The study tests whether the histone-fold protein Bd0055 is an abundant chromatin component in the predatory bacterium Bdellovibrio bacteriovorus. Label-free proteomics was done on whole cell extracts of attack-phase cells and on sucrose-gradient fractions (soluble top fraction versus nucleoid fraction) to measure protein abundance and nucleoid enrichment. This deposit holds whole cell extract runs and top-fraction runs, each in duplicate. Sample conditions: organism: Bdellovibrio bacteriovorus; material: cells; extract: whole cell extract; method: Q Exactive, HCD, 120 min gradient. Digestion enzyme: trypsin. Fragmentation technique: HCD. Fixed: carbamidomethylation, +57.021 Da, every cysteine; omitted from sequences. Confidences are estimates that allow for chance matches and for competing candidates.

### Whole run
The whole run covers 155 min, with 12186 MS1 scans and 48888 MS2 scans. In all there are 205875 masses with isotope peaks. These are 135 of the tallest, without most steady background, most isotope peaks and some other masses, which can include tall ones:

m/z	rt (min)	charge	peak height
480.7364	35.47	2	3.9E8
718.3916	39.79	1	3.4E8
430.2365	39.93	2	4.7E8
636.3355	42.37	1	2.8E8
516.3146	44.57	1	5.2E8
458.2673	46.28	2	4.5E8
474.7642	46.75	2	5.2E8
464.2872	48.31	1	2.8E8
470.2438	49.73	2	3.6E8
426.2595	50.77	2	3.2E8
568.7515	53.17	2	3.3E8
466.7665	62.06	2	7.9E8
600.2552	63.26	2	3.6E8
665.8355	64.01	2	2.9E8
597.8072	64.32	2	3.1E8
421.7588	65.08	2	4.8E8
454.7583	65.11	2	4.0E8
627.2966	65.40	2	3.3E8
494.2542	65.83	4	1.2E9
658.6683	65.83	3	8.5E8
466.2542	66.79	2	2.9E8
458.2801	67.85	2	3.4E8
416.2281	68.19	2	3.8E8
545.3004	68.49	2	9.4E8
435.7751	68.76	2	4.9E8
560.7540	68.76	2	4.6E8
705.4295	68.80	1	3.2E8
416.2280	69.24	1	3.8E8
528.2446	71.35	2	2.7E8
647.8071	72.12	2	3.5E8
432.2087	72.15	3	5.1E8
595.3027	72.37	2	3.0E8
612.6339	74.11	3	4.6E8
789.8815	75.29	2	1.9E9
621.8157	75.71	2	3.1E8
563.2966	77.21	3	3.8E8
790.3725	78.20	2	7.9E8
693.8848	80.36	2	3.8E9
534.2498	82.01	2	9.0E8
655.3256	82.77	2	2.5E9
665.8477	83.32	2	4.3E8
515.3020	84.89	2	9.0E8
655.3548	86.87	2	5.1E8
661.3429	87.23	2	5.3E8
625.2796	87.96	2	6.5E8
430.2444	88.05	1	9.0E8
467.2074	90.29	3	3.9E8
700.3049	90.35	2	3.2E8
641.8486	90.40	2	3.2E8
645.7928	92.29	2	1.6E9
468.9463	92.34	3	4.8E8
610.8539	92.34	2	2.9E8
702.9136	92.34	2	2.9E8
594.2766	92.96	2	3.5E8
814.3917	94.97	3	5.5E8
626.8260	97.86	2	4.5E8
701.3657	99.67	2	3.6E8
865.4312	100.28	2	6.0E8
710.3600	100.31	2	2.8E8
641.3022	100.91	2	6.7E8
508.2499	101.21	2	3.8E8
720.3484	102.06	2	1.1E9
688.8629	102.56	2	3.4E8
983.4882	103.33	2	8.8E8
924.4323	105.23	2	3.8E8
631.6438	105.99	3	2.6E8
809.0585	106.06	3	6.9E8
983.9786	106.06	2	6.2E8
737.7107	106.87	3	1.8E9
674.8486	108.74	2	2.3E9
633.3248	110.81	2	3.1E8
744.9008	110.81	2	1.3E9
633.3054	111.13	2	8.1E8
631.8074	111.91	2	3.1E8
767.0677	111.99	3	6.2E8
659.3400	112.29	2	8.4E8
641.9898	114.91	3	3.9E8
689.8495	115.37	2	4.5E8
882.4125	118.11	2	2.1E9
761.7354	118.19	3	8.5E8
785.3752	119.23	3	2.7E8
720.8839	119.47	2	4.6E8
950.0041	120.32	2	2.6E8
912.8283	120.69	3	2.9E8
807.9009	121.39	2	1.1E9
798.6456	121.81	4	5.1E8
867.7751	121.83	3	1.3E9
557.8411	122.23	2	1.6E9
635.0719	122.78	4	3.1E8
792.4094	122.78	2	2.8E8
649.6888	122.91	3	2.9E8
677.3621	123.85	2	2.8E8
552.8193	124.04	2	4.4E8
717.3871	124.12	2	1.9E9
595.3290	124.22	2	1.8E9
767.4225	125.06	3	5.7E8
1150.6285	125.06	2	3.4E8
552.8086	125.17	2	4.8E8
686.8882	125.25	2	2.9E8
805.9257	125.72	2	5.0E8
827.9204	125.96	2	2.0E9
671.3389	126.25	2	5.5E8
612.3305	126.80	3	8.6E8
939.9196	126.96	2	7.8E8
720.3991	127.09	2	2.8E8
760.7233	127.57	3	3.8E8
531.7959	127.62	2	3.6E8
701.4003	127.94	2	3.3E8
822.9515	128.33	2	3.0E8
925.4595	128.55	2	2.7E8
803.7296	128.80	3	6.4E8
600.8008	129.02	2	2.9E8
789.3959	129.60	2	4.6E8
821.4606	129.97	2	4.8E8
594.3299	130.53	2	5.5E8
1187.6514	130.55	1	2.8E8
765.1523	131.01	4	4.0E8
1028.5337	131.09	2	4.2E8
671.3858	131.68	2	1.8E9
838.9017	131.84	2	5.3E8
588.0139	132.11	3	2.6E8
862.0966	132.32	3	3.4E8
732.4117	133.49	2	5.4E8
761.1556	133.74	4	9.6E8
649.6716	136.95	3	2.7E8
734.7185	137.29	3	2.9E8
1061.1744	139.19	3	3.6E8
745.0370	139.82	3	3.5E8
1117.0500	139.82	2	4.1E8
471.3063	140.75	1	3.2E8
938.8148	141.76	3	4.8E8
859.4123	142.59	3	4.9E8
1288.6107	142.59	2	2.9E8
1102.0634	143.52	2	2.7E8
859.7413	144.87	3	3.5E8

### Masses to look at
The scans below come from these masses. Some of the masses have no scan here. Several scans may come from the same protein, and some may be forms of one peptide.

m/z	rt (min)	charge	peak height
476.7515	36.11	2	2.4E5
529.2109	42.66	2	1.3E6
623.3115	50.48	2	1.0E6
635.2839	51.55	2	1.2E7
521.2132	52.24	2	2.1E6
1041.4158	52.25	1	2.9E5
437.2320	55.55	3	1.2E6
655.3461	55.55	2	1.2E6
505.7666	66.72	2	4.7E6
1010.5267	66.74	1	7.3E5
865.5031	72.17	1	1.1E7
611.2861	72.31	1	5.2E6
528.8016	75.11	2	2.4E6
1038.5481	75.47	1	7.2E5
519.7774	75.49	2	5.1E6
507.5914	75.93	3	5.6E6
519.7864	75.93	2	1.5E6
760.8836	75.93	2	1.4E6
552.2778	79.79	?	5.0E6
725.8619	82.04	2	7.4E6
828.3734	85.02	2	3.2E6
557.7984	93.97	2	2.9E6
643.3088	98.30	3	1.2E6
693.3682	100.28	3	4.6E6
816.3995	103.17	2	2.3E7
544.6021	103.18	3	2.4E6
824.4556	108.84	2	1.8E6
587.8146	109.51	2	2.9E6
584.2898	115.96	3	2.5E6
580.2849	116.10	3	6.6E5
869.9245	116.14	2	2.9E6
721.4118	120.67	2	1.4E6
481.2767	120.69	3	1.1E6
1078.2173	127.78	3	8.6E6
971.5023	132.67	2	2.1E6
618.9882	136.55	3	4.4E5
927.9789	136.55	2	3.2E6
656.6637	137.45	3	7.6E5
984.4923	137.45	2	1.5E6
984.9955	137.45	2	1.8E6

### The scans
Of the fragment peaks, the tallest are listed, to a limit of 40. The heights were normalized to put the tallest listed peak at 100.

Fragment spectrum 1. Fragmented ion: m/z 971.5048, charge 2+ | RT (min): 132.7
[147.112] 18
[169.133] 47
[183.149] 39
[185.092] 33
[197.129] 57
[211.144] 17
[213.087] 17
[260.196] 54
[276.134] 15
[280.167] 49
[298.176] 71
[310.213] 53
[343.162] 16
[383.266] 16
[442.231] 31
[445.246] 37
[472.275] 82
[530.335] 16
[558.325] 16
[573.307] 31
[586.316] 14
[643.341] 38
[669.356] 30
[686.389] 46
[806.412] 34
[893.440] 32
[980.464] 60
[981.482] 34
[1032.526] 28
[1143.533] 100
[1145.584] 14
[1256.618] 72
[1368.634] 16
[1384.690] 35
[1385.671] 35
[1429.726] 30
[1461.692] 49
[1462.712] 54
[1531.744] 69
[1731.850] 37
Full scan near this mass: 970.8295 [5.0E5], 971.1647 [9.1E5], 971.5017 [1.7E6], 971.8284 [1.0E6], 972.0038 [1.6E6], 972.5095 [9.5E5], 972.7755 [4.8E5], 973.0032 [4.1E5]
Peaks accounted for:
* 147.112 = y1+
* 260.196 = y2+
* 472.275 = y4+
* 586.316 = y5+
* 643.341 = y6+
* 806.412 = y7+
* 893.440 = y8+
* 980.464 = y9+
* 1143.533 = y10+
* 1256.618 = y11+
* 1384.690 = y12+
* 1531.744 = y13+
* 1731.850 = y15+
* 211.144 = b2+
* 298.176 = b3+
* 558.325 = b5+
* 686.389 = b6+
* 280.167 = b3-H2O+
* 669.356 = b6-NH3+
* 1032.526 = b9-NH3+
* 183.149 = a2+
* 530.335 = a5+
* 185.092 = int. PS
* 213.087 = int. PD
* 276.134 = int. FQ
* 445.246 = int. PSLF
* 573.307 = int. PSLFQ
Putative peptide: IPSLFQLYSSYGNPDLK
Conf.: almost certain
Protein: Outer membrane receptor for transport of vitamin B12, E colicins, and bacteriophage BF23 (btuB, Q6MHH3)

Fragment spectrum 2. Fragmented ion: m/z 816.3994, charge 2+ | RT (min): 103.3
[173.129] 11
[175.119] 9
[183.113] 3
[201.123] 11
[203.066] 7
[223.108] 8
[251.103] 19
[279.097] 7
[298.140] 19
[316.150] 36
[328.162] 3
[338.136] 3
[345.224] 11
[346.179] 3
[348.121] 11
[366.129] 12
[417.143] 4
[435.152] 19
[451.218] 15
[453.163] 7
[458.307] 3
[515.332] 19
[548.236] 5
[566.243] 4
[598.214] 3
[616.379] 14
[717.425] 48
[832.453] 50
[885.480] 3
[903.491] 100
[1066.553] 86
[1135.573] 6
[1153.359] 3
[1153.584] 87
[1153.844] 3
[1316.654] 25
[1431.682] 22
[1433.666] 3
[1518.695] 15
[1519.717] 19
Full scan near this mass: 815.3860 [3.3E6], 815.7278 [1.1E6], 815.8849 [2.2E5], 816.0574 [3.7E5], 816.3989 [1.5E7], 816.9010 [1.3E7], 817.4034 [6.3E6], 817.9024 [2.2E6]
Peaks accounted for:
* 175.119 = y1+
* 345.224 = y3+
* 458.307 = y4+
* 515.332 = y5+
* 616.379 = y6+
* 717.425 = y7+
* 832.453 = y8+
* 903.491 = y9+
* 1066.553 = y10+
* 1153.584 = y11+
* 1316.654 = y12+
* 1431.682 = y13+
* 1518.695 = y14+
* 201.123 = b2+
* 316.150 = b3+
* 566.243 = b5+
* 885.480 = y9-H2O+
* 1135.573 = y11-H2O+
* 183.113 = b2-H2O+
* 298.140 = b3-H2O+
* 548.236 = b5-H2O+
* 173.129 = a2+
* 203.066 = int. SD
* 223.108 = int. YS-CO
* 251.103 = int. YS
* 279.097 = int. DY
* 348.121 = int. SDY-H2O
* 366.129 = int. SDY
* 453.163 = int. SDYS
Putative peptide: ISDYSYADTTGLGIR
Conf.: almost certain
Protein: Uncharacterized protein (Bd2483, Q6MKC1)

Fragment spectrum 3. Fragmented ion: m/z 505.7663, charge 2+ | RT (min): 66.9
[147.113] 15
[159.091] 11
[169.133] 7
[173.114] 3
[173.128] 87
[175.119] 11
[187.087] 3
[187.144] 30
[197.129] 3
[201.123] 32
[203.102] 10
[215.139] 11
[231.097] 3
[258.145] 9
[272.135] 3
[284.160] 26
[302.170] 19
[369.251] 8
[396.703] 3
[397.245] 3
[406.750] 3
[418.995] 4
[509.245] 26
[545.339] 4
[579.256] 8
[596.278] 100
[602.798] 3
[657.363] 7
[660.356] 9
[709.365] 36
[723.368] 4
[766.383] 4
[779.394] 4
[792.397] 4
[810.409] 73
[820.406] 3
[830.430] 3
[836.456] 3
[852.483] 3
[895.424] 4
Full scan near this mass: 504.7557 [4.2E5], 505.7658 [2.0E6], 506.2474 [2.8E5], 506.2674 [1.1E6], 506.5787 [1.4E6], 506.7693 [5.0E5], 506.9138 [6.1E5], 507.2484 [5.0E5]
Peaks accounted for:
* 175.119 = y1+
* 509.245 = y4+
* 596.278 = y5+
* 709.365 = y6+
* 810.409 = y7+
* 201.123 = b2+
* 302.170 = b3+
* 272.135 = y2-NH3+
* 579.256 = y5-NH3+
* 792.397 = y7-H2O+
* 396.703 = y7-H2O++
* 284.160 = b3-H2O+
* 397.245 = b4-H2O+
* 173.128 = a2+
* 187.144 = int. LT-CO
* 197.129 = int. LT-H2O
* 215.139 = int. LT
* 258.145 = int. ISG
Putative peptide: SLTISGYNR
Conf.: almost certain
Protein: Uncharacterized protein (Bd2483, Q6MKC1)

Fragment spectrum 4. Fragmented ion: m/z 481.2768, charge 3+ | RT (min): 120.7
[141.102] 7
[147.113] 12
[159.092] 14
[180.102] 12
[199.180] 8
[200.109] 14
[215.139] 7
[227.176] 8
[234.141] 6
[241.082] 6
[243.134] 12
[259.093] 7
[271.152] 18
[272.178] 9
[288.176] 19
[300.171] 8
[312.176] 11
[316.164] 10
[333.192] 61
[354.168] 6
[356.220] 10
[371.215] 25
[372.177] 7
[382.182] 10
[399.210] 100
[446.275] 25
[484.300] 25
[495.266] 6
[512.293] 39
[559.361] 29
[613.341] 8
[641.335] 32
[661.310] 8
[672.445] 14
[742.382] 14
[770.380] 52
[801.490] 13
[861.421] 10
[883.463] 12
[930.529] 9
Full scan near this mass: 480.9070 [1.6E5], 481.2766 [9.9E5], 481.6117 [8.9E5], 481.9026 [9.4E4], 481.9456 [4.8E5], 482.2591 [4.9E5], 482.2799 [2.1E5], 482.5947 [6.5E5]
Peaks accounted for:
* 147.113 = y1+
* 333.192 = y2+
* 446.275 = y3+
* 559.361 = y4+
* 672.445 = y5+
* 801.490 = y6+
* 930.529 = y7+
* 271.152 = b2+
* 399.210 = b3+
* 200.109 = b3++
* 512.293 = b4+
* 641.335 = b5+
* 770.380 = b6+
* 883.463 = b7+
* 316.164 = y2-NH3+
* 382.182 = b3-NH3+
* 495.266 = b4-NH3+
* 371.215 = a3+
* 484.300 = a4+
* 613.341 = a5+
* 742.382 = a6+
* 199.180 = int. LL-CO
* 215.139 = int. LE-CO
* 227.176 = int. LL
* 241.082 = int. EE-H2O
* 243.134 = int. LE
* 259.093 = int. EE
* 272.178 = int. IW-CO
* 300.171 = int. IW
* 354.168 = int. LEE-H2O
* 356.220 = int. ELL
* 372.177 = int. LEE
* 159.092 = immonium W
Putative peptide: RNQLEELLIWK
Conf.: almost certain
Protein: Uncharacterized protein (Bd0746, Q6MPU5)

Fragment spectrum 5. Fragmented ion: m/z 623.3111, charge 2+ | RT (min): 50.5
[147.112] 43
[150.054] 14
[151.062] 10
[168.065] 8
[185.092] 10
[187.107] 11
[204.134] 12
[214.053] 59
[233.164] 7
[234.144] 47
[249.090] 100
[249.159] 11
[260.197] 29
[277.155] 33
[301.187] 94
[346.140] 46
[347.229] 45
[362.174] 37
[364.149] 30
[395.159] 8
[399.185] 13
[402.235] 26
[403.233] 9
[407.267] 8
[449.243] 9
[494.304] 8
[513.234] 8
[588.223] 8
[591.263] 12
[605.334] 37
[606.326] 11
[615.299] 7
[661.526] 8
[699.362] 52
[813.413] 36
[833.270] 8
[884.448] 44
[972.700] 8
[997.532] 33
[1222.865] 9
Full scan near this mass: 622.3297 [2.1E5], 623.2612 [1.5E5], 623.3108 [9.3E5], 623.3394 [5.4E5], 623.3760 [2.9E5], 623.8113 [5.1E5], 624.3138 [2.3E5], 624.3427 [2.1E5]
Peaks accounted for:
* 147.112 = y1+
* 204.134 = y2+
* 301.187 = y3+
* 402.235 = y4+
* 699.362 = y7+
* 813.413 = y8+
* 884.448 = y9+
* 997.532 = y10+
* 249.090 = b2+
* 362.174 = b3+
* 187.107 = y2-NH3+
* 185.092 = b2-CH4SO+
* 399.185 = int. PEAT
Putative peptide: TM(+15.99)LANPEATPGK
Conf.: almost certain
Protein: Uncharacterized protein (Bd0746, Q6MPU5)

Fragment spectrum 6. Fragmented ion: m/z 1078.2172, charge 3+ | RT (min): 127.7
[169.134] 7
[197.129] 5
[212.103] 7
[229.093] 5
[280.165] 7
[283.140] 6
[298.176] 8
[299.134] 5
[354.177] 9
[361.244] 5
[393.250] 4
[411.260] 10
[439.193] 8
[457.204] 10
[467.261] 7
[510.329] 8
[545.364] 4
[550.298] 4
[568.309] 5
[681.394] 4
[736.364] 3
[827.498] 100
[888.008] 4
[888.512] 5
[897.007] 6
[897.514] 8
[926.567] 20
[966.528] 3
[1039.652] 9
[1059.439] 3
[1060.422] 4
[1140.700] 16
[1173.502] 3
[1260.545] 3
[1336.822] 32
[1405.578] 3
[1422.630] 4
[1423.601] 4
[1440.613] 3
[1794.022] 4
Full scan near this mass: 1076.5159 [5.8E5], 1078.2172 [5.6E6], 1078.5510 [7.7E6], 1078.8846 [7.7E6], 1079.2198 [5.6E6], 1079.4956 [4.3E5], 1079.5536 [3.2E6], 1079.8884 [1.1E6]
Peaks accounted for:
* 361.244 = y3+
* 545.364 = y5+
* 827.498 = y8+
* 926.567 = y9+
* 1039.652 = y10+
* 1140.700 = y11+
* 1336.822 = y13+
* 897.007 = y18++
* 229.093 = b2+
* 1440.613 = b14+
* 888.008 = y18-H2O++
* 1059.439 = b11-H2O+
* 1060.422 = b11-NH3+
* 1173.502 = b12-NH3+
* 1260.545 = b13-NH3+
* 1423.601 = b14-NH3+
* 169.134 = int. PV-CO
* 197.129 = int. PV
* 212.103 = int. PN
* 280.165 = int. TPV-H2O
* 283.140 = int. PGQ
* 298.176 = int. TPV
* 299.134 = int. PNS
* 354.177 = int. PGQA
* 411.260 = int. PVTL
* 457.204 = int. PNSGT
* 467.261 = int. PGQAI
* 510.329 = int. PVTLV
* 568.309 = int. PGQAIT
* 888.512 = y18-H2O++ 13C
* 897.514 = y18++ 13C
Putative peptide: NNSNSTDSSGILSYPNSGTPVTLVPGQAITLK
Conf.: highly likely
Protein: Uncharacterized protein (Bd2483, Q6MKC1)

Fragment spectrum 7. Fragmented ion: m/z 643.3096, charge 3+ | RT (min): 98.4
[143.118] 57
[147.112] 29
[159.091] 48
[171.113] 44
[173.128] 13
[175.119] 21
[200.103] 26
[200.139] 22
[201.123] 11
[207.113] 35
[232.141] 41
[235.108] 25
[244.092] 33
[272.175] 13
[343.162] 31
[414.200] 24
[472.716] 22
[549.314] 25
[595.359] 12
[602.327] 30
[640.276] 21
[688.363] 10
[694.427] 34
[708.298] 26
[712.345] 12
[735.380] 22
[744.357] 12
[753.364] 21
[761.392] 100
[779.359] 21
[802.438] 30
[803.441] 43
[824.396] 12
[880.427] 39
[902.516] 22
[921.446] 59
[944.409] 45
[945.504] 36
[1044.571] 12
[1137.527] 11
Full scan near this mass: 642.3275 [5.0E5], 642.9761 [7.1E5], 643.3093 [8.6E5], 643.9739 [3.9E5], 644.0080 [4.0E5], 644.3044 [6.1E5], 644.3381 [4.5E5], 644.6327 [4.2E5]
Peaks accounted for:
* 175.119 = y1+
* 232.141 = y2+
* 708.298 = y6+
* 472.716 = y8++
* 779.359 = y14++
* 171.113 = b2+
* 880.427 = y8-CH4SO+
* 143.118 = a2+
* 200.103 = int. AGA
* 244.092 = int. GAD
* 159.091 = immonium W
Putative peptide: AVAQAGADWIHVDVM(+15.99)DGR selected as M+1
Conf.: more likely than not
Could also be: AVAEAGADWIHVDVM(+15.99)DGR (less likely)
Protein: Ribulose-phosphate 3-epimerase (rpe, Q6MJL8), if the peptide is right

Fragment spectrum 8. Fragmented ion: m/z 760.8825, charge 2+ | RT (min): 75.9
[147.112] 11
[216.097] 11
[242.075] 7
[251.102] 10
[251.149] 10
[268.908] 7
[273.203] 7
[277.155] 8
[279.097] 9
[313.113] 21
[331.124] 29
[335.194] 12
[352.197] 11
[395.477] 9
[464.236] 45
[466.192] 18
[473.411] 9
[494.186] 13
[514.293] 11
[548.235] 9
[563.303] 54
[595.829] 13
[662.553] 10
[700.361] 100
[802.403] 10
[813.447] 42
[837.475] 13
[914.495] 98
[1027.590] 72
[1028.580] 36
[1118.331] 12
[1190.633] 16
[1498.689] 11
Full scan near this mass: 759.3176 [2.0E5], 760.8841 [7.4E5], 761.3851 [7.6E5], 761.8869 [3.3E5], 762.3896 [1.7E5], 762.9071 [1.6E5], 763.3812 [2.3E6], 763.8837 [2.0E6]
Peaks accounted for:
* 147.112 = y1+
* 335.194 = y3+
* 464.236 = y4+
* 563.303 = y5+
* 700.361 = y6+
* 813.447 = y7+
* 914.495 = y8+
* 1027.590 = y9+
* 514.293 = y9++
* 1190.633 = y10+
* 595.829 = y10++
* 216.097 = b3+
* 331.124 = b4+
* 494.186 = b5+
* 313.113 = b4-H2O+
* 466.192 = a5+
* 251.102 = int. DY-CO
* 251.149 = int. IH
* 277.155 = int. YL
* 279.097 = int. DY
* 352.197 = int. TIH
Putative peptide: AGSDYLTIHVESTK
Conf.: almost certain
Protein: Ribulose-phosphate 3-epimerase (rpe, Q6MJL8)

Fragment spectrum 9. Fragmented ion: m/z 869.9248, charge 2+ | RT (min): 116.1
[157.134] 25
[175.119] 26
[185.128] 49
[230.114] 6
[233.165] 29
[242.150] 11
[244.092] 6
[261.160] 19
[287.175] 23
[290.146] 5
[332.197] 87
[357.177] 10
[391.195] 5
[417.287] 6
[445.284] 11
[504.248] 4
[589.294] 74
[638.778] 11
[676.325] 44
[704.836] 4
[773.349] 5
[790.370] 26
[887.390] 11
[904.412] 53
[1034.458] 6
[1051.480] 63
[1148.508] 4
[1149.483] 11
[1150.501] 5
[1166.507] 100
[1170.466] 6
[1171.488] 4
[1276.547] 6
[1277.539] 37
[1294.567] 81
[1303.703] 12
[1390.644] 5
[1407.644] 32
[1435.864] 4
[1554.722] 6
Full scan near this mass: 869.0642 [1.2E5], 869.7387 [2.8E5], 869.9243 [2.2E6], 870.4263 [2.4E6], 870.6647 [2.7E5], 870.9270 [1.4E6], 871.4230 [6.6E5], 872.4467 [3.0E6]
Peaks accounted for:
* 175.119 = y1+
* 290.146 = y2+
* 391.195 = y3+
* 589.294 = y5+
* 676.325 = y6+
* 790.370 = y7+
* 904.412 = y8+
* 1051.480 = y9+
* 1166.507 = y10+
* 1294.567 = y11+
* 1407.644 = y12+
* 1554.722 = y13+
* 185.128 = b2+
* 332.197 = b3+
* 445.284 = b4+
* 773.349 = y7-NH3+
* 887.390 = y8-NH3+
* 1034.458 = y9-NH3+
* 1149.483 = y10-NH3+
* 1276.547 = y11-H2O+
* 1277.539 = y11-NH3+
* 638.778 = y11-H2O++
* 157.134 = a2+
* 417.287 = a4+
* 233.165 = int. LF-CO
* 242.150 = int. LQ
* 244.092 = int. QD
* 261.160 = int. LF
* 357.177 = int. LQD
* 504.248 = int. FLQD
Putative peptide: ALFLQDFNNSPTTDR
Conf.: almost certain
Protein: Outer membrane receptor for transport of vitamin B12, E colicins, and bacteriophage BF23 (btuB, Q6MHH3)

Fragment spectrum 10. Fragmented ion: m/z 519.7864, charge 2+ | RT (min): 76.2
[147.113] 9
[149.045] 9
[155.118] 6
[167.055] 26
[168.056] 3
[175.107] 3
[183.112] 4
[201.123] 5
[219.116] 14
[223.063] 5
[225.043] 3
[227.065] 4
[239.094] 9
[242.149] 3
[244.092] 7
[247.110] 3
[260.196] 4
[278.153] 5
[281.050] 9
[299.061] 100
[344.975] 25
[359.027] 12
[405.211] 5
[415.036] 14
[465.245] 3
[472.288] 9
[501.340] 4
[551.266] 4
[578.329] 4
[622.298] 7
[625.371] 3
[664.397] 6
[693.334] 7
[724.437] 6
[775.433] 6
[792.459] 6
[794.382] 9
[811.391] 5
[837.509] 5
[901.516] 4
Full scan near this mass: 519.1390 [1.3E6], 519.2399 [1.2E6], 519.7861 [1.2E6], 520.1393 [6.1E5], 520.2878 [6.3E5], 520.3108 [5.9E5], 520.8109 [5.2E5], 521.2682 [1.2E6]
Peaks accounted for:
* 147.113 = y1+
* 260.196 = y2+
* 501.340 = y4+
* 664.397 = y5+
* 792.459 = y6+
* 247.110 = b2+
* 775.433 = y6-NH3+
* 183.112 = b2-CH4SO+
* 219.116 = a2+
Putative peptide: M(+15.99)VQYLQIK
Conf.: highly likely
Protein: Uncharacterized protein (Bd0746, Q6MPU5)
Looks chimeric with: DQTAASWMK (2+, m/z 519.24): b2+ 244.092, y2+ 278.153, y4+ 551.266, y5+ 622.298, y6+ 693.334, y7+ 794.382

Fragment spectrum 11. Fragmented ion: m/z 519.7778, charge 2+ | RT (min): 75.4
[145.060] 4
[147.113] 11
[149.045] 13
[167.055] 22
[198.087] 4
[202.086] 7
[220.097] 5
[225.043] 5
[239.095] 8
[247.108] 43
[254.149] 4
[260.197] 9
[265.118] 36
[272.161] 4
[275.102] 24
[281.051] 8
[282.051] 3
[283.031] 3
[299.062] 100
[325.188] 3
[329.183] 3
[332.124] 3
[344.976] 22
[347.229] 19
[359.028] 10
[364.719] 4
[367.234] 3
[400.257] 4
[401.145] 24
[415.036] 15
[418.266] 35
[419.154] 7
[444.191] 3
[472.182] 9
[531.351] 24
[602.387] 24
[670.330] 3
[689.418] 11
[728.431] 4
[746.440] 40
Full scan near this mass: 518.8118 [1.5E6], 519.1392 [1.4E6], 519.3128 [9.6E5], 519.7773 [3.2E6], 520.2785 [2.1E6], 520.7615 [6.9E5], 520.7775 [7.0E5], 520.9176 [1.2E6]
Peaks accounted for:
* 147.113 = y1+
* 260.197 = y2+
* 347.229 = y3+
* 418.266 = y4+
* 531.351 = y5+
* 602.387 = y6+
* 689.418 = y7+
* 746.440 = y8+
* 400.257 = y4-H2O+
* 728.431 = y8-H2O+
* 364.719 = y8-H2O++
* 275.102 = b2-H2O+
* 332.124 = b3-H2O+
* 419.154 = b4-H2O+
* 265.118 = a2+
* 145.060 = int. GS
* 254.149 = int. SAI-H2O
* 272.161 = int. SAI
* 329.183 = int. GSAI
Putative peptide: EYGSAIASLK
Conf.: almost certain
Protein: Ribulose-phosphate 3-epimerase (rpe, Q6MJL8)

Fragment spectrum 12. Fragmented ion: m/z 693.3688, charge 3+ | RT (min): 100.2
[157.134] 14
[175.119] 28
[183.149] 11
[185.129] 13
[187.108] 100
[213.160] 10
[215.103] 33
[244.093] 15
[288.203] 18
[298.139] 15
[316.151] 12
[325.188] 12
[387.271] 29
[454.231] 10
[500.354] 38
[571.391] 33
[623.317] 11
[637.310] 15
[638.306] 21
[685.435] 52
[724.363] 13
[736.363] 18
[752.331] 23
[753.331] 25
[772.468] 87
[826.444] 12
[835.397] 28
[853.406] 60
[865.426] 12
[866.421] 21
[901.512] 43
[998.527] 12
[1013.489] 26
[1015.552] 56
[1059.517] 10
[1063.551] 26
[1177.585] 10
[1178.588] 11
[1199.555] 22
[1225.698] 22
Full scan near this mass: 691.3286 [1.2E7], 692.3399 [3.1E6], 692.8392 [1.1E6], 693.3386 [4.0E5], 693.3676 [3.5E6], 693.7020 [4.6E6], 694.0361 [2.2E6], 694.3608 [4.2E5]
Peaks accounted for:
* 175.119 = y1+
* 288.203 = y2+
* 387.271 = y3+
* 500.354 = y4+
* 571.391 = y5+
* 685.435 = y6+
* 772.468 = y7+
* 901.512 = y8+
* 1015.552 = y9+
* 1225.698 = y11+
* 215.103 = b2+
* 316.151 = b3+
* 623.317 = b6+
* 724.363 = b7+
* 853.406 = b8+
* 1063.551 = b10+
* 1177.585 = b11+
* 998.527 = y9-NH3+
* 298.139 = b3-H2O+
* 835.397 = b8-H2O+
* 187.108 = a2+
* 157.134 = int. AL-CO
* 185.129 = int. AL
* 213.160 = int. LV
* 244.093 = int. NE
* 325.188 = int. PLN
* 454.231 = int. EPLN
* 1178.588 = b11+ 13C
Putative peptide: DVTVAHTEPLNESNALVLR
Conf.: almost certain
Protein: Outer membrane receptor for transport of vitamin B12, E colicins, and bacteriophage BF23 (btuB, Q6MHH3)

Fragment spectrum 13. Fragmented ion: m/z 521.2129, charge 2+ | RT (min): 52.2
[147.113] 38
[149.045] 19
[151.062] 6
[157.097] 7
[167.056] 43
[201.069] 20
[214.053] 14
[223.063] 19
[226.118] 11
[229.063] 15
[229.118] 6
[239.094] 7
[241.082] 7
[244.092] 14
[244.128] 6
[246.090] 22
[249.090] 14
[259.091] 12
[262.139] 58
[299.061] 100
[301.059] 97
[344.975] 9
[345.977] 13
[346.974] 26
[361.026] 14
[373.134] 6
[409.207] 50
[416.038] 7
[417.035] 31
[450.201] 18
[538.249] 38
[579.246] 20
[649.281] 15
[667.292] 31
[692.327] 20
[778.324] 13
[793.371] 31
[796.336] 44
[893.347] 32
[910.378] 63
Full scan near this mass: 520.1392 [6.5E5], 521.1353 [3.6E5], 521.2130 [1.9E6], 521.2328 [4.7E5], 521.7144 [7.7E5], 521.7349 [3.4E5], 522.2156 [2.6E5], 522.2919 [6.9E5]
Peaks accounted for:
* 147.113 = y1+
* 262.139 = y2+
* 409.207 = y3+
* 538.249 = y4+
* 667.292 = y5+
* 796.336 = y6+
* 910.378 = y7+
* 246.090 = b2+
* 244.128 = y2-H2O+
* 649.281 = y5-H2O+
* 778.324 = y6-H2O+
* 893.347 = y7-NH3+
* 229.063 = b2-NH3+
* 241.082 = int. EE-H2O
* 244.092 = int. NE
* 259.091 = int. EE
* 373.134 = int. NEE
Putative peptide: MNEEEFDK
Conf.: almost certain
Protein: Uncharacterized protein (Bd0746, Q6MPU5)

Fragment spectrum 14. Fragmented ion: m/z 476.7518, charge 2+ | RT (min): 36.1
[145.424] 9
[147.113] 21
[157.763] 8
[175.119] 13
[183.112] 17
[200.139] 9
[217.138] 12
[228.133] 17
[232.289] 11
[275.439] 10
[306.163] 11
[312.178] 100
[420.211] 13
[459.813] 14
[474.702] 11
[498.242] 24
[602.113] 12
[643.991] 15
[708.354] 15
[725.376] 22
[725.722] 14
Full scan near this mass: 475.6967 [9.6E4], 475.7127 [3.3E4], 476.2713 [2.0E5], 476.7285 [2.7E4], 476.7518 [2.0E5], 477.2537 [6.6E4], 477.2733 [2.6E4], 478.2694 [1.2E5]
Peaks accounted for:
* 175.119 = y1+
* 312.178 = y2+
* 498.242 = y4+
* 306.163 = y5++
* 725.376 = y6+
* 420.211 = y7++
* 228.133 = b2+
* 708.354 = y6-NH3+
* 200.139 = a2+
Putative peptide: LNNLADHR
Conf.: highly likely
Protein: Outer membrane receptor for transport of vitamin B12, E colicins, and bacteriophage BF23 (btuB, Q6MHH3)

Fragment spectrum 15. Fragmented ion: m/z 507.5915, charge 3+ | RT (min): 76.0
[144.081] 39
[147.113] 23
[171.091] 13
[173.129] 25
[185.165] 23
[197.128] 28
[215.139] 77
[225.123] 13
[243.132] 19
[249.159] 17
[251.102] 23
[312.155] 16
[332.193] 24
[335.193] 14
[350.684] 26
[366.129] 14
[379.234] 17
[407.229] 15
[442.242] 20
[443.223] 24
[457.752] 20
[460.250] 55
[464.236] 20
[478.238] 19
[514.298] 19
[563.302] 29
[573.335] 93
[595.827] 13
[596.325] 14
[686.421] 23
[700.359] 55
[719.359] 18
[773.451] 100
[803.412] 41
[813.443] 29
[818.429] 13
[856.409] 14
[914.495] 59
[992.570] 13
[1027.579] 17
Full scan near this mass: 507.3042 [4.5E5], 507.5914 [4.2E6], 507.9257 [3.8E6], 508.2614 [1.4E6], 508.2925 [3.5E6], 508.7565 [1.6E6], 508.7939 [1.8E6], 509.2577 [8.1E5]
Same neutral mass as scan 8, in a different charge state and at about the same time. Shared peaks include scan 8's y4+, y5+, y6+, y7+, y8+, y9+, y9++ and y10++.
Peaks accounted for:
* 147.113 = y1+
* 335.193 = y3+
* 464.236 = y4+
* 563.302 = y5+
* 700.359 = y6+
* 350.684 = y6++
* 813.443 = y7+
* 407.229 = y7++
* 914.495 = y8+
* 457.752 = y8++
* 1027.579 = y9+
* 514.298 = y9++
* 595.827 = y10++
* 366.129 = int. SDY
* 596.325 = y10++ 13C
Putative peptide: AGSDYLTIHVESTK
Conf.: almost certain
Protein: Ribulose-phosphate 3-epimerase (rpe, Q6MJL8)

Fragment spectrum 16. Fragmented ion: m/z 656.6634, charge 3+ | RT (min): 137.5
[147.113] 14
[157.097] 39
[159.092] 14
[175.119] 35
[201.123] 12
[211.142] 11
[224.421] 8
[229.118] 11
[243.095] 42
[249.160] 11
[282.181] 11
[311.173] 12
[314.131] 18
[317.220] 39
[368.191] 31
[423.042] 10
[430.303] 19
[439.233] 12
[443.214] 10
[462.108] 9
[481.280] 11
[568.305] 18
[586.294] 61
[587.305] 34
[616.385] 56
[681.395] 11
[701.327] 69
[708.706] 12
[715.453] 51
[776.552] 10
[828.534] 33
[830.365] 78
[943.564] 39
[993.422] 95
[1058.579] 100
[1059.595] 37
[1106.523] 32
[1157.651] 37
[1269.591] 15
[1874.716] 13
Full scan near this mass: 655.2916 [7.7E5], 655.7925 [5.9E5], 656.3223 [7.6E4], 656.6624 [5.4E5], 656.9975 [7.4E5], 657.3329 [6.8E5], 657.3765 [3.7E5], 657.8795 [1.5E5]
Peaks accounted for:
* 175.119 = y1+
* 439.233 = y3+
* 586.294 = y4+
* 701.327 = y5+
* 830.365 = y6+
* 993.422 = y7+
* 1106.523 = y8+
* 1269.591 = y9+
* 201.123 = b2+
* 282.181 = b3-H2O+
* 481.280 = b6-H2O+
* 681.395 = b8-H2O+
Putative peptide: ISVAAGLSYLYEDFTYR
Conf.: almost certain
Protein: Outer membrane receptor for transport of vitamin B12, E colicins, and bacteriophage BF23 (btuB, Q6MHH3)
Looks chimeric with: GVVDDLVWLGLK (2+, m/z 657.38): y1+ 147.113, b2+ 157.097, y3+ 317.220, y4+ 430.303, y5+ 616.385, y6+ 715.453, y7+ 828.534, y8+ 943.564, y10+ 1157.651

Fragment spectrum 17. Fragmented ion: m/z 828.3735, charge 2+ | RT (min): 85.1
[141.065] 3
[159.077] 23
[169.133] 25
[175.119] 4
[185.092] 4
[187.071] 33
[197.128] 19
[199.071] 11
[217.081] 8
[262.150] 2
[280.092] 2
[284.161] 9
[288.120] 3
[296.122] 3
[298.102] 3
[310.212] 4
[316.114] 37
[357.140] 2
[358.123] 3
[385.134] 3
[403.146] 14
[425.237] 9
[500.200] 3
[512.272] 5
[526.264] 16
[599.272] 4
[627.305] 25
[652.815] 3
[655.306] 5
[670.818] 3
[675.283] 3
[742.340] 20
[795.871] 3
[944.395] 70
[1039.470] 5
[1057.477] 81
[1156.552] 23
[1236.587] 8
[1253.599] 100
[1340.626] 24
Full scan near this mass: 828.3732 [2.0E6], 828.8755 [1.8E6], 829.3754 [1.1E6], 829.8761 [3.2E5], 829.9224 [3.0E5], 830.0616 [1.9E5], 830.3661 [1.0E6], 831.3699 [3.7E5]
Peaks accounted for:
* 175.119 = y1+
* 262.150 = y2+
* 526.264 = y4+
* 655.306 = y5+
* 742.340 = y6+
* 944.395 = y8+
* 1057.477 = y9+
* 1156.552 = y10+
* 1253.599 = y11+
* 627.305 = y11++
* 1340.626 = y12+
* 670.818 = y12++
* 187.071 = b2+
* 316.114 = b3+
* 403.146 = b4+
* 500.200 = b5+
* 599.272 = b6+
* 1039.470 = y9-H2O+
* 1236.587 = y11-NH3+
* 298.102 = b3-H2O+
* 385.134 = b4-H2O+
* 159.077 = a2+
* 288.120 = a3+
* 169.133 = int. PV-CO
* 185.092 = int. SP
* 197.128 = int. PV
* 199.071 = int. ES-H2O
* 217.081 = int. ES
* 284.161 = int. SPV
* 310.212 = int. PVL
* 425.237 = int. PVLD
* 512.272 = int. PVLDS
Putative peptide: DAESPVLDSSETYSR
Conf.: almost certain
Protein: Outer membrane receptor for transport of vitamin B12, E colicins, and bacteriophage BF23 (btuB, Q6MHH3)

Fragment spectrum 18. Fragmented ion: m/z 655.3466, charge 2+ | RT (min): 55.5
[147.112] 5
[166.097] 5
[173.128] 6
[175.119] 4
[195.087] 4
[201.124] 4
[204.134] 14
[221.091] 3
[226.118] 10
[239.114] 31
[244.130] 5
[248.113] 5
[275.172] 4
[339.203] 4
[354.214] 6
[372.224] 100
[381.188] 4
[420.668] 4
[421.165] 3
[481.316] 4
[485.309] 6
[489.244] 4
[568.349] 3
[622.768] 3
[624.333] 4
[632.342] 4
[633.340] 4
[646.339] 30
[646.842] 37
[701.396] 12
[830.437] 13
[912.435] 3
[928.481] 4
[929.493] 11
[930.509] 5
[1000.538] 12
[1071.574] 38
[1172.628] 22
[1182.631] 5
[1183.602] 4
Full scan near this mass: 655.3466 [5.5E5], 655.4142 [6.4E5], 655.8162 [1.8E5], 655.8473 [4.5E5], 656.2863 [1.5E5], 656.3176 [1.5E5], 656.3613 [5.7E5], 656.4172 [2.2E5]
Peaks accounted for:
* 175.119 = y1+
* 489.244 = y5+
* 701.396 = y7+
* 830.437 = y8+
* 929.493 = y9+
* 1000.538 = y10+
* 1071.574 = y11+
* 1172.628 = y12+
* 239.114 = b2+
* 381.188 = b4+
* 646.339 = prec-H2O++
* 646.842 = prec-NH3++
* 226.118 = int. TAA-H2O
* 244.130 = int. TAA
Putative peptide: HTAAVELVGAGER
Conf.: almost certain
Protein: Outer membrane receptor for transport of vitamin B12, E colicins, and bacteriophage BF23 (btuB, Q6MHH3)

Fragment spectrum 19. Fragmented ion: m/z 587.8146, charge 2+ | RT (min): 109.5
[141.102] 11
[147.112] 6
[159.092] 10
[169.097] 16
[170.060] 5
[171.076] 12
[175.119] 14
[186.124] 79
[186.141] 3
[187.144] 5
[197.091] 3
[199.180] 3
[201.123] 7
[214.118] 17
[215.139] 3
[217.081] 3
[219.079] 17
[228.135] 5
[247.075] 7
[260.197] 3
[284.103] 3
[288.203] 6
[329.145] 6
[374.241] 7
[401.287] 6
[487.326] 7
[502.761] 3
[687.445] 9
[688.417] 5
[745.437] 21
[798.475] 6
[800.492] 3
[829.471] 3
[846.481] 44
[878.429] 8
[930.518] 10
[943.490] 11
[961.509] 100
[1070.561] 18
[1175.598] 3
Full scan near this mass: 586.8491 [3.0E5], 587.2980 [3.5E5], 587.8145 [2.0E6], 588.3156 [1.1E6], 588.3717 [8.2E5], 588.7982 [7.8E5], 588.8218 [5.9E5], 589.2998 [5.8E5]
Peaks accounted for:
* 175.119 = y1+
* 288.203 = y2+
* 401.287 = y3+
* 688.417 = y5+
* 745.437 = y6+
* 846.481 = y7+
* 961.509 = y8+
* 214.118 = b2+
* 329.145 = b3+
* 197.091 = b2-NH3+
* 186.124 = a2+
* 217.081 = int. DT
* 159.092 = immonium W
Putative peptide: NVDTGTWLLR
Conf.: almost certain
Protein: Outer membrane receptor for transport of vitamin B12, E colicins, and bacteriophage BF23 (btuB, Q6MHH3)

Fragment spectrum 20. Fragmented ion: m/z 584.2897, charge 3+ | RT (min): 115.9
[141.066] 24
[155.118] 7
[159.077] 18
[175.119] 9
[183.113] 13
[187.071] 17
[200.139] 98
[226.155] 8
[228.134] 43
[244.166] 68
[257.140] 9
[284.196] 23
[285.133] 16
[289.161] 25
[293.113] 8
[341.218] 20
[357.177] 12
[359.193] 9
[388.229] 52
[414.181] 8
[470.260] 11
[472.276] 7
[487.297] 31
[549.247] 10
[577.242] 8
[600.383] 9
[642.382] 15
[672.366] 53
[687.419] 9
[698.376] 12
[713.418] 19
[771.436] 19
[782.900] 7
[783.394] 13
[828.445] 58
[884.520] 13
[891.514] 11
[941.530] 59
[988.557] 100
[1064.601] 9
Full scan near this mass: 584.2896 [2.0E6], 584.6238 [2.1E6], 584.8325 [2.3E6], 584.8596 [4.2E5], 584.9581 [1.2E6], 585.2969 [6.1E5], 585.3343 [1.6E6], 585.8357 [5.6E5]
Peaks accounted for:
* 175.119 = y1+
* 289.161 = y3+
* 388.229 = y4+
* 487.297 = y5+
* 600.383 = y6+
* 687.419 = y7+
* 891.514 = y9+
* 988.557 = y10+
* 782.900 = y14++
* 187.071 = b2+
* 159.077 = a2+
* 577.242 = int. YEFH
Putative peptide: ADYEFHPGFSLVVGGR
Conf.: almost certain
Protein: Outer membrane receptor for transport of vitamin B12, E colicins, and bacteriophage BF23 (btuB, Q6MHH3)
Looks chimeric with: NLIDAGILDPK (2+, m/z 584.83): b2+ 228.134, y2+ 244.166, b3+ 341.218, y3+ 359.193, y4+ 472.276, y6+ 642.382, y7+ 713.418, y8+ 828.445, y9+ 941.530

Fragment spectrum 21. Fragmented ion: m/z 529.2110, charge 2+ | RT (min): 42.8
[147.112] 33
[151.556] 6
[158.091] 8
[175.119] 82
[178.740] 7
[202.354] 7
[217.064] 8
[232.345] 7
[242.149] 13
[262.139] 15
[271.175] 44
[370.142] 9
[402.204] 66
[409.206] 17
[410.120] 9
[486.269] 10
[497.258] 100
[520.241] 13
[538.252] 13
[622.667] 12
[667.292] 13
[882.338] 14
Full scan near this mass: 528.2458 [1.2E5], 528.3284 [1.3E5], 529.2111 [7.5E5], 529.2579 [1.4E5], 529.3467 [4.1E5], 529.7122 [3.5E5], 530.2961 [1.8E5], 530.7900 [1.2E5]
Relative to scan 13, this peptide measures about 16.00 Da heavier. Recurring here: that scan's y1+, y2+, y3+, y4+ and y5+.
Peaks accounted for:
* 147.112 = y1+
* 262.139 = y2+
* 409.206 = y3+
* 538.252 = y4+
* 667.292 = y5+
* 520.241 = y4-H2O+
Putative peptide: M(+15.99)NEEEFDK
Conf.: almost certain
Protein: Uncharacterized protein (Bd0746, Q6MPU5)

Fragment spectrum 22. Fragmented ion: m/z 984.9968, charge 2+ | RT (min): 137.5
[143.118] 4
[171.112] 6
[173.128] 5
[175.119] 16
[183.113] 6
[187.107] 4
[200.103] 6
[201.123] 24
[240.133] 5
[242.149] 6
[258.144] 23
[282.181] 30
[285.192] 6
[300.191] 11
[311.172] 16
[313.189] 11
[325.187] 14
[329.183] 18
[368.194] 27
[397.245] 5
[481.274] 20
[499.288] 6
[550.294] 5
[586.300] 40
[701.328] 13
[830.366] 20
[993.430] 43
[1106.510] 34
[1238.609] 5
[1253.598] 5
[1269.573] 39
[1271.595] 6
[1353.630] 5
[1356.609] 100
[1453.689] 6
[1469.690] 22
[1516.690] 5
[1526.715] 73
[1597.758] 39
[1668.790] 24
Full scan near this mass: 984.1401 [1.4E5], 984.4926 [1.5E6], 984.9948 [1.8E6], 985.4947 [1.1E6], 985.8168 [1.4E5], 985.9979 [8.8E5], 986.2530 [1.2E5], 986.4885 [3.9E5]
Peaks accounted for:
* 175.119 = y1+
* 586.300 = y4+
* 701.328 = y5+
* 830.366 = y6+
* 993.430 = y7+
* 1106.510 = y8+
* 1269.573 = y9+
* 1356.609 = y10+
* 1469.690 = y11+
* 1526.715 = y12+
* 1597.758 = y13+
* 1668.790 = y14+
* 201.123 = b2+
* 300.191 = b3+
* 499.288 = b6+
* 183.113 = b2-H2O+
* 282.181 = b3-H2O+
* 481.274 = b6-H2O+
* 173.128 = a2+
* 143.118 = int. VA-CO
* 171.112 = int. VA
* 187.107 = int. SV
* 200.103 = int. AAG
* 240.133 = int. SVA-H2O
* 242.149 = int. VAA
* 258.144 = int. SVA
* 313.189 = int. AAGL
* 329.183 = int. SVAA
Putative peptide: ISVAAGLSYLYEDFTYR selected as M+1
Conf.: almost certain
Protein: Outer membrane receptor for transport of vitamin B12, E colicins, and bacteriophage BF23 (btuB, Q6MHH3)

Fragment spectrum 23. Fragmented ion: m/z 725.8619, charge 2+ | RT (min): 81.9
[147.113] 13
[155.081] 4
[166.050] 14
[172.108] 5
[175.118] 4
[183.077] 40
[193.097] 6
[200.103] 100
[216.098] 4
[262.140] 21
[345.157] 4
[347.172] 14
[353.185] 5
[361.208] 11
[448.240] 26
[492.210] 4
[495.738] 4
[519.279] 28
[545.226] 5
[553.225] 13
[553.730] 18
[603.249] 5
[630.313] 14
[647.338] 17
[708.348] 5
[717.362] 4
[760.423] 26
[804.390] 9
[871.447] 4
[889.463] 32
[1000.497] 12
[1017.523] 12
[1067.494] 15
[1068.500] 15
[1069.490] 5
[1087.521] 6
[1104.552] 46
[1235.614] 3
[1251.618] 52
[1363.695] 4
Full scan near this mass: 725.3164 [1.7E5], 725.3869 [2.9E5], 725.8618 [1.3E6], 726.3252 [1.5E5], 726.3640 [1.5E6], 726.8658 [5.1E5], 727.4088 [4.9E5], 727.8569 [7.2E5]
Peaks accounted for:
* 147.113 = y1+
* 262.140 = y2+
* 361.208 = y3+
* 448.240 = y4+
* 519.279 = y5+
* 647.338 = y6+
* 760.423 = y7+
* 889.463 = y8+
* 1017.523 = y9+
* 1104.552 = y10+
* 1251.618 = y11+
* 200.103 = b2+
* 347.172 = b3+
* 804.390 = b7+
* 630.313 = y6-NH3+
* 871.447 = y8-H2O+
* 1000.497 = y9-NH3+
* 1087.521 = y10-NH3+
* 183.077 = b2-NH3+
* 172.108 = a2+
* 216.098 = int. SQ
* 492.210 = int. FSQE
Putative peptide: AQFSQELQASVDK
Conf.: almost certain
Protein: Uncharacterized protein (Bd0746, Q6MPU5)

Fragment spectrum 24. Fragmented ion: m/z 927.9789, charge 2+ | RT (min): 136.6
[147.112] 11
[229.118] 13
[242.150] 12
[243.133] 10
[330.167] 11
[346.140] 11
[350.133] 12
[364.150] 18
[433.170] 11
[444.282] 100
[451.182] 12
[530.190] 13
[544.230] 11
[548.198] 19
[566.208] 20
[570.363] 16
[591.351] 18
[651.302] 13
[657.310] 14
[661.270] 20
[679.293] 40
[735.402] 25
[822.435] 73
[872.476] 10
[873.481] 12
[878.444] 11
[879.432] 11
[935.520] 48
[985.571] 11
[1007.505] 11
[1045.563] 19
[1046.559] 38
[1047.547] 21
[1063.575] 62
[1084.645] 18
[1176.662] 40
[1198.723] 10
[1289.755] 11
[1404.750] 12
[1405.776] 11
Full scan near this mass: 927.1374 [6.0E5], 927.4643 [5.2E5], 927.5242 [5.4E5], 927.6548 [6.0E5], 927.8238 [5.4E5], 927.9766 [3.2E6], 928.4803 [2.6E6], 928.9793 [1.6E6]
Peaks accounted for:
* 147.112 = y1+
* 444.282 = y4+
* 591.351 = y5+
* 735.402 = y7+
* 822.435 = y8+
* 935.520 = y9+
* 1063.575 = y10+
* 1176.662 = y11+
* 1289.755 = y12+
* 350.133 = b3+
* 451.182 = b4+
* 566.208 = b5+
* 679.293 = b6+
* 1045.563 = y10-H2O+
* 1046.559 = y10-NH3+
* 433.170 = b4-H2O+
* 548.198 = b5-H2O+
* 651.302 = a6+
* 229.118 = int. DL
* 242.150 = int. IQ
* 330.167 = int. TDL
* 346.140 = int. DFT-H2O
* 364.150 = int. DFT
Putative peptide: SDFTDLIQISGSFPSIK
Conf.: almost certain
Protein: Outer membrane receptor for transport of vitamin B12, E colicins, and bacteriophage BF23 (btuB, Q6MHH3)

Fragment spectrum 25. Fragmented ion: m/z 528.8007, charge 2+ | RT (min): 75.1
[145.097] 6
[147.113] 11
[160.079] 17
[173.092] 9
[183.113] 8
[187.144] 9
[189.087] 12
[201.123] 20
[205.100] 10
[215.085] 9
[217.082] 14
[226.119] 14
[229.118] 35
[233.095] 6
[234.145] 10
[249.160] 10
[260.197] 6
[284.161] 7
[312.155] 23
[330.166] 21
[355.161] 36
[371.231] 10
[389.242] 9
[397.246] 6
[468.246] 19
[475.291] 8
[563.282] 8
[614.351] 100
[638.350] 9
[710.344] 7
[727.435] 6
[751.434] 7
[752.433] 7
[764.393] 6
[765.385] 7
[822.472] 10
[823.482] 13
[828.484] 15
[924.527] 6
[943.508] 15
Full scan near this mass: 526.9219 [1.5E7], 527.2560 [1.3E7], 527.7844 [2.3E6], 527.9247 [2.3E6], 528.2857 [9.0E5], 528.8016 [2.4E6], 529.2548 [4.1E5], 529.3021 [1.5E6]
Peaks accounted for:
* 147.113 = y1+
* 260.197 = y2+
* 389.242 = y3+
* 614.351 = y5+
* 727.435 = y6+
* 828.484 = y7+
* 943.508 = y8+
* 229.118 = b2+
* 330.166 = b3+
* 371.231 = y3-H2O+
* 312.155 = b3-H2O+
* 201.123 = a2+
* 189.087 = int. DT-CO
* 217.082 = int. DT
* 226.119 = int. PQ
* 355.161 = int. PQE
* 468.246 = int. IPQE
Putative peptide: IDTIPQEIK
Conf.: almost certain
Protein: Outer membrane receptor for transport of vitamin B12, E colicins, and bacteriophage BF23 (btuB, Q6MHH3)

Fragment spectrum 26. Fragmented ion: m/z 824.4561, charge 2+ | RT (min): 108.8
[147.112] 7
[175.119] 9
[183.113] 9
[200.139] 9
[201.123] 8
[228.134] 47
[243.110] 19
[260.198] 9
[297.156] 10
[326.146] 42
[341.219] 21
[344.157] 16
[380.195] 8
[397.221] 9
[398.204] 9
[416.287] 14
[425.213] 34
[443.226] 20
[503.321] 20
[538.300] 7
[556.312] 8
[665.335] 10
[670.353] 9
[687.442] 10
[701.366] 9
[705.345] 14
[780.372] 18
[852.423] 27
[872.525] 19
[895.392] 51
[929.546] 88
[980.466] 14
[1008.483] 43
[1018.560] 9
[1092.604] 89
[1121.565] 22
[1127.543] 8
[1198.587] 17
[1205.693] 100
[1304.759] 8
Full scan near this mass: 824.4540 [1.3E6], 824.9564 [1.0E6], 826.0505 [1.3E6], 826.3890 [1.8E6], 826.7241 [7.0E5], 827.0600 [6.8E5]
Peaks accounted for:
* 147.112 = y1+
* 260.198 = y2+
* 416.287 = y4+
* 503.321 = y5+
* 687.442 = y7+
* 872.525 = y9+
* 929.546 = y10+
* 1092.604 = y11+
* 1205.693 = y12+
* 1304.759 = y13+
* 243.110 = b3+
* 344.157 = b4+
* 443.226 = b5+
* 556.312 = b6+
* 326.146 = b4-H2O+
* 425.213 = b5-H2O+
* 538.300 = b6-H2O+
* 701.366 = b7-H2O+
* 183.113 = int. TV-H2O
* 201.123 = int. TV
Putative peptide: GGQTVLYGGQALSGVIK
Conf.: almost certain
Protein: Outer membrane receptor for transport of vitamin B12, E colicins, and bacteriophage BF23 (btuB, Q6MHH3)

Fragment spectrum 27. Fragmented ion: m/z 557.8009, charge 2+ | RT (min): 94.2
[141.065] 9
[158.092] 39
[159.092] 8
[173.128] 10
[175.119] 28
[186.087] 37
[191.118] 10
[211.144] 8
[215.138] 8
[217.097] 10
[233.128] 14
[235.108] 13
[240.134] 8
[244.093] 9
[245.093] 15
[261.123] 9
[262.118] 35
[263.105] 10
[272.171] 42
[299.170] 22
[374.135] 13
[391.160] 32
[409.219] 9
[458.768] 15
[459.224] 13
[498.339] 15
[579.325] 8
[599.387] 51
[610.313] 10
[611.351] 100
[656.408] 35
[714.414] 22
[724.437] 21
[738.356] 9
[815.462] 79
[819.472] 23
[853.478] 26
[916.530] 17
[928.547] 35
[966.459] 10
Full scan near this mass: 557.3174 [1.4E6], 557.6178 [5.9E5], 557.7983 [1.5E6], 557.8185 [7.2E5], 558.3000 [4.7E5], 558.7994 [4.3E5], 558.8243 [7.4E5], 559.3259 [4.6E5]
Peaks accounted for:
* 175.119 = y1+
* 272.171 = y2+
* 611.351 = y5+
* 724.437 = y6+
* 853.478 = y7+
* 262.118 = b2+
* 391.160 = b3+
* 158.092 = y1-NH3+
* 245.093 = b2-NH3+
* 374.135 = b3-NH3+
Putative peptide: FNELPLEPR
Conf.: almost certain
Protein: Outer membrane receptor for transport of vitamin B12, E colicins, and bacteriophage BF23 (btuB, Q6MHH3)

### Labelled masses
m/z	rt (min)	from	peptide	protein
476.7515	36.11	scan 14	LNNLADHR	btuB
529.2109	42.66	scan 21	M(+15.99)NEEEFDK	Uncharacterized protein (Q6MPU5)
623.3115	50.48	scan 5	TM(+15.99)LANPEATPGK	Uncharacterized protein (Q6MPU5)
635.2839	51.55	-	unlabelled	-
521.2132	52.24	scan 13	MNEEEFDK	Uncharacterized protein (Q6MPU5)
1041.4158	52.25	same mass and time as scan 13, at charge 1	MNEEEFDK	Uncharacterized protein (Q6MPU5)
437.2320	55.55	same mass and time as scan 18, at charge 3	HTAAVELVGAGER	btuB
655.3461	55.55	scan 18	HTAAVELVGAGER	btuB
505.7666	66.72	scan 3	SLTISGYNR	Uncharacterized protein (Q6MKC1)
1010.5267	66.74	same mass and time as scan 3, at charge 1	SLTISGYNR	Uncharacterized protein (Q6MKC1)
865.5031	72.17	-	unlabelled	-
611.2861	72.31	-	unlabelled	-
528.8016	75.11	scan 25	IDTIPQEIK	btuB
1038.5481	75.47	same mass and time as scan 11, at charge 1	EYGSAIASLK	rpe
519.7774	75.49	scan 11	EYGSAIASLK	rpe
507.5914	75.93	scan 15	AGSDYLTIHVESTK	rpe
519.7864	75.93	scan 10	M(+15.99)VQYLQIK	Uncharacterized protein (Q6MPU5)
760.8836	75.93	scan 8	AGSDYLTIHVESTK	rpe
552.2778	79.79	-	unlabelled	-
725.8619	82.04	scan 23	AQFSQELQASVDK	Uncharacterized protein (Q6MPU5)
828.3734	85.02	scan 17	DAESPVLDSSETYSR	btuB
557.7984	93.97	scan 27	FNELPLEPR	btuB
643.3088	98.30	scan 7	AVAQAGADWIHVDVM(+15.99)DGR selected as M+1 (uncertain)	rpe, if the peptide is right
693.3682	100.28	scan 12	DVTVAHTEPLNESNALVLR	btuB
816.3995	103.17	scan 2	ISDYSYADTTGLGIR	Uncharacterized protein (Q6MKC1)
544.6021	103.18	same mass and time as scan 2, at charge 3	ISDYSYADTTGLGIR	Uncharacterized protein (Q6MKC1)
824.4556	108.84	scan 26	GGQTVLYGGQALSGVIK	btuB
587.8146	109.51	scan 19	NVDTGTWLLR	btuB
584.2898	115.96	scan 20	ADYEFHPGFSLVVGGR	btuB
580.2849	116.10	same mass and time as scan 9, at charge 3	ALFLQDFNNSPTTDR	btuB
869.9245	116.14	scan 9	ALFLQDFNNSPTTDR	btuB
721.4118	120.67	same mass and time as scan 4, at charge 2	RNQLEELLIWK	Uncharacterized protein (Q6MPU5)
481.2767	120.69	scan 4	RNQLEELLIWK	Uncharacterized protein (Q6MPU5)
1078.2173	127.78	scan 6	NNSNSTDSSGILSYPNSGTPVTLVPGQAITLK	Uncharacterized protein (Q6MKC1)
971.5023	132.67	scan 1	IPSLFQLYSSYGNPDLK	btuB
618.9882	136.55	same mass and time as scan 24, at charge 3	SDFTDLIQISGSFPSIK	btuB
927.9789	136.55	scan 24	SDFTDLIQISGSFPSIK	btuB
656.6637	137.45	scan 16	ISVAAGLSYLYEDFTYR	btuB
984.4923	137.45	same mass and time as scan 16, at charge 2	ISVAAGLSYLYEDFTYR	btuB
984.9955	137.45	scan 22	ISVAAGLSYLYEDFTYR selected as M+1	btuB

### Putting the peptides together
- Scans 1, 9, 12, 14, 16, 17, 18, 19, 20, 22, 24, 25, 26 and 27: 13 peptides of Outer membrane receptor for transport of vitamin B12, E colicins, and bacteriophage BF23 (btuB, Q6MHH3). These scans cover residues 124-149, 165-183, 190-204, 225-239, 265-273, 321-337, 357-372, 405-421, 449-465, 502-511, 528-540 and 581-588 of its 610 residues.
- Scans 2, 3 and 6: 3 peptides of Uncharacterized protein (Bd2483, Q6MKC1). These scans cover residues 47-78, 139-153 and 231-239 of its 248 residues.
- Scans 4, 5, 10, 13, 21 and 23: 5 peptides of Uncharacterized protein (Bd0746, Q6MPU5). These scans cover residues 27-37, 64-76, 103-110, 120-127 and 136-147 of its 161 residues.
- Scans 8, 11 and 15: 2 peptides of Ribulose-phosphate 3-epimerase (rpe, Q6MJL8). These scans cover residues 79-92 and 199-208 of its 210 residues. Scan 7 may belong here too.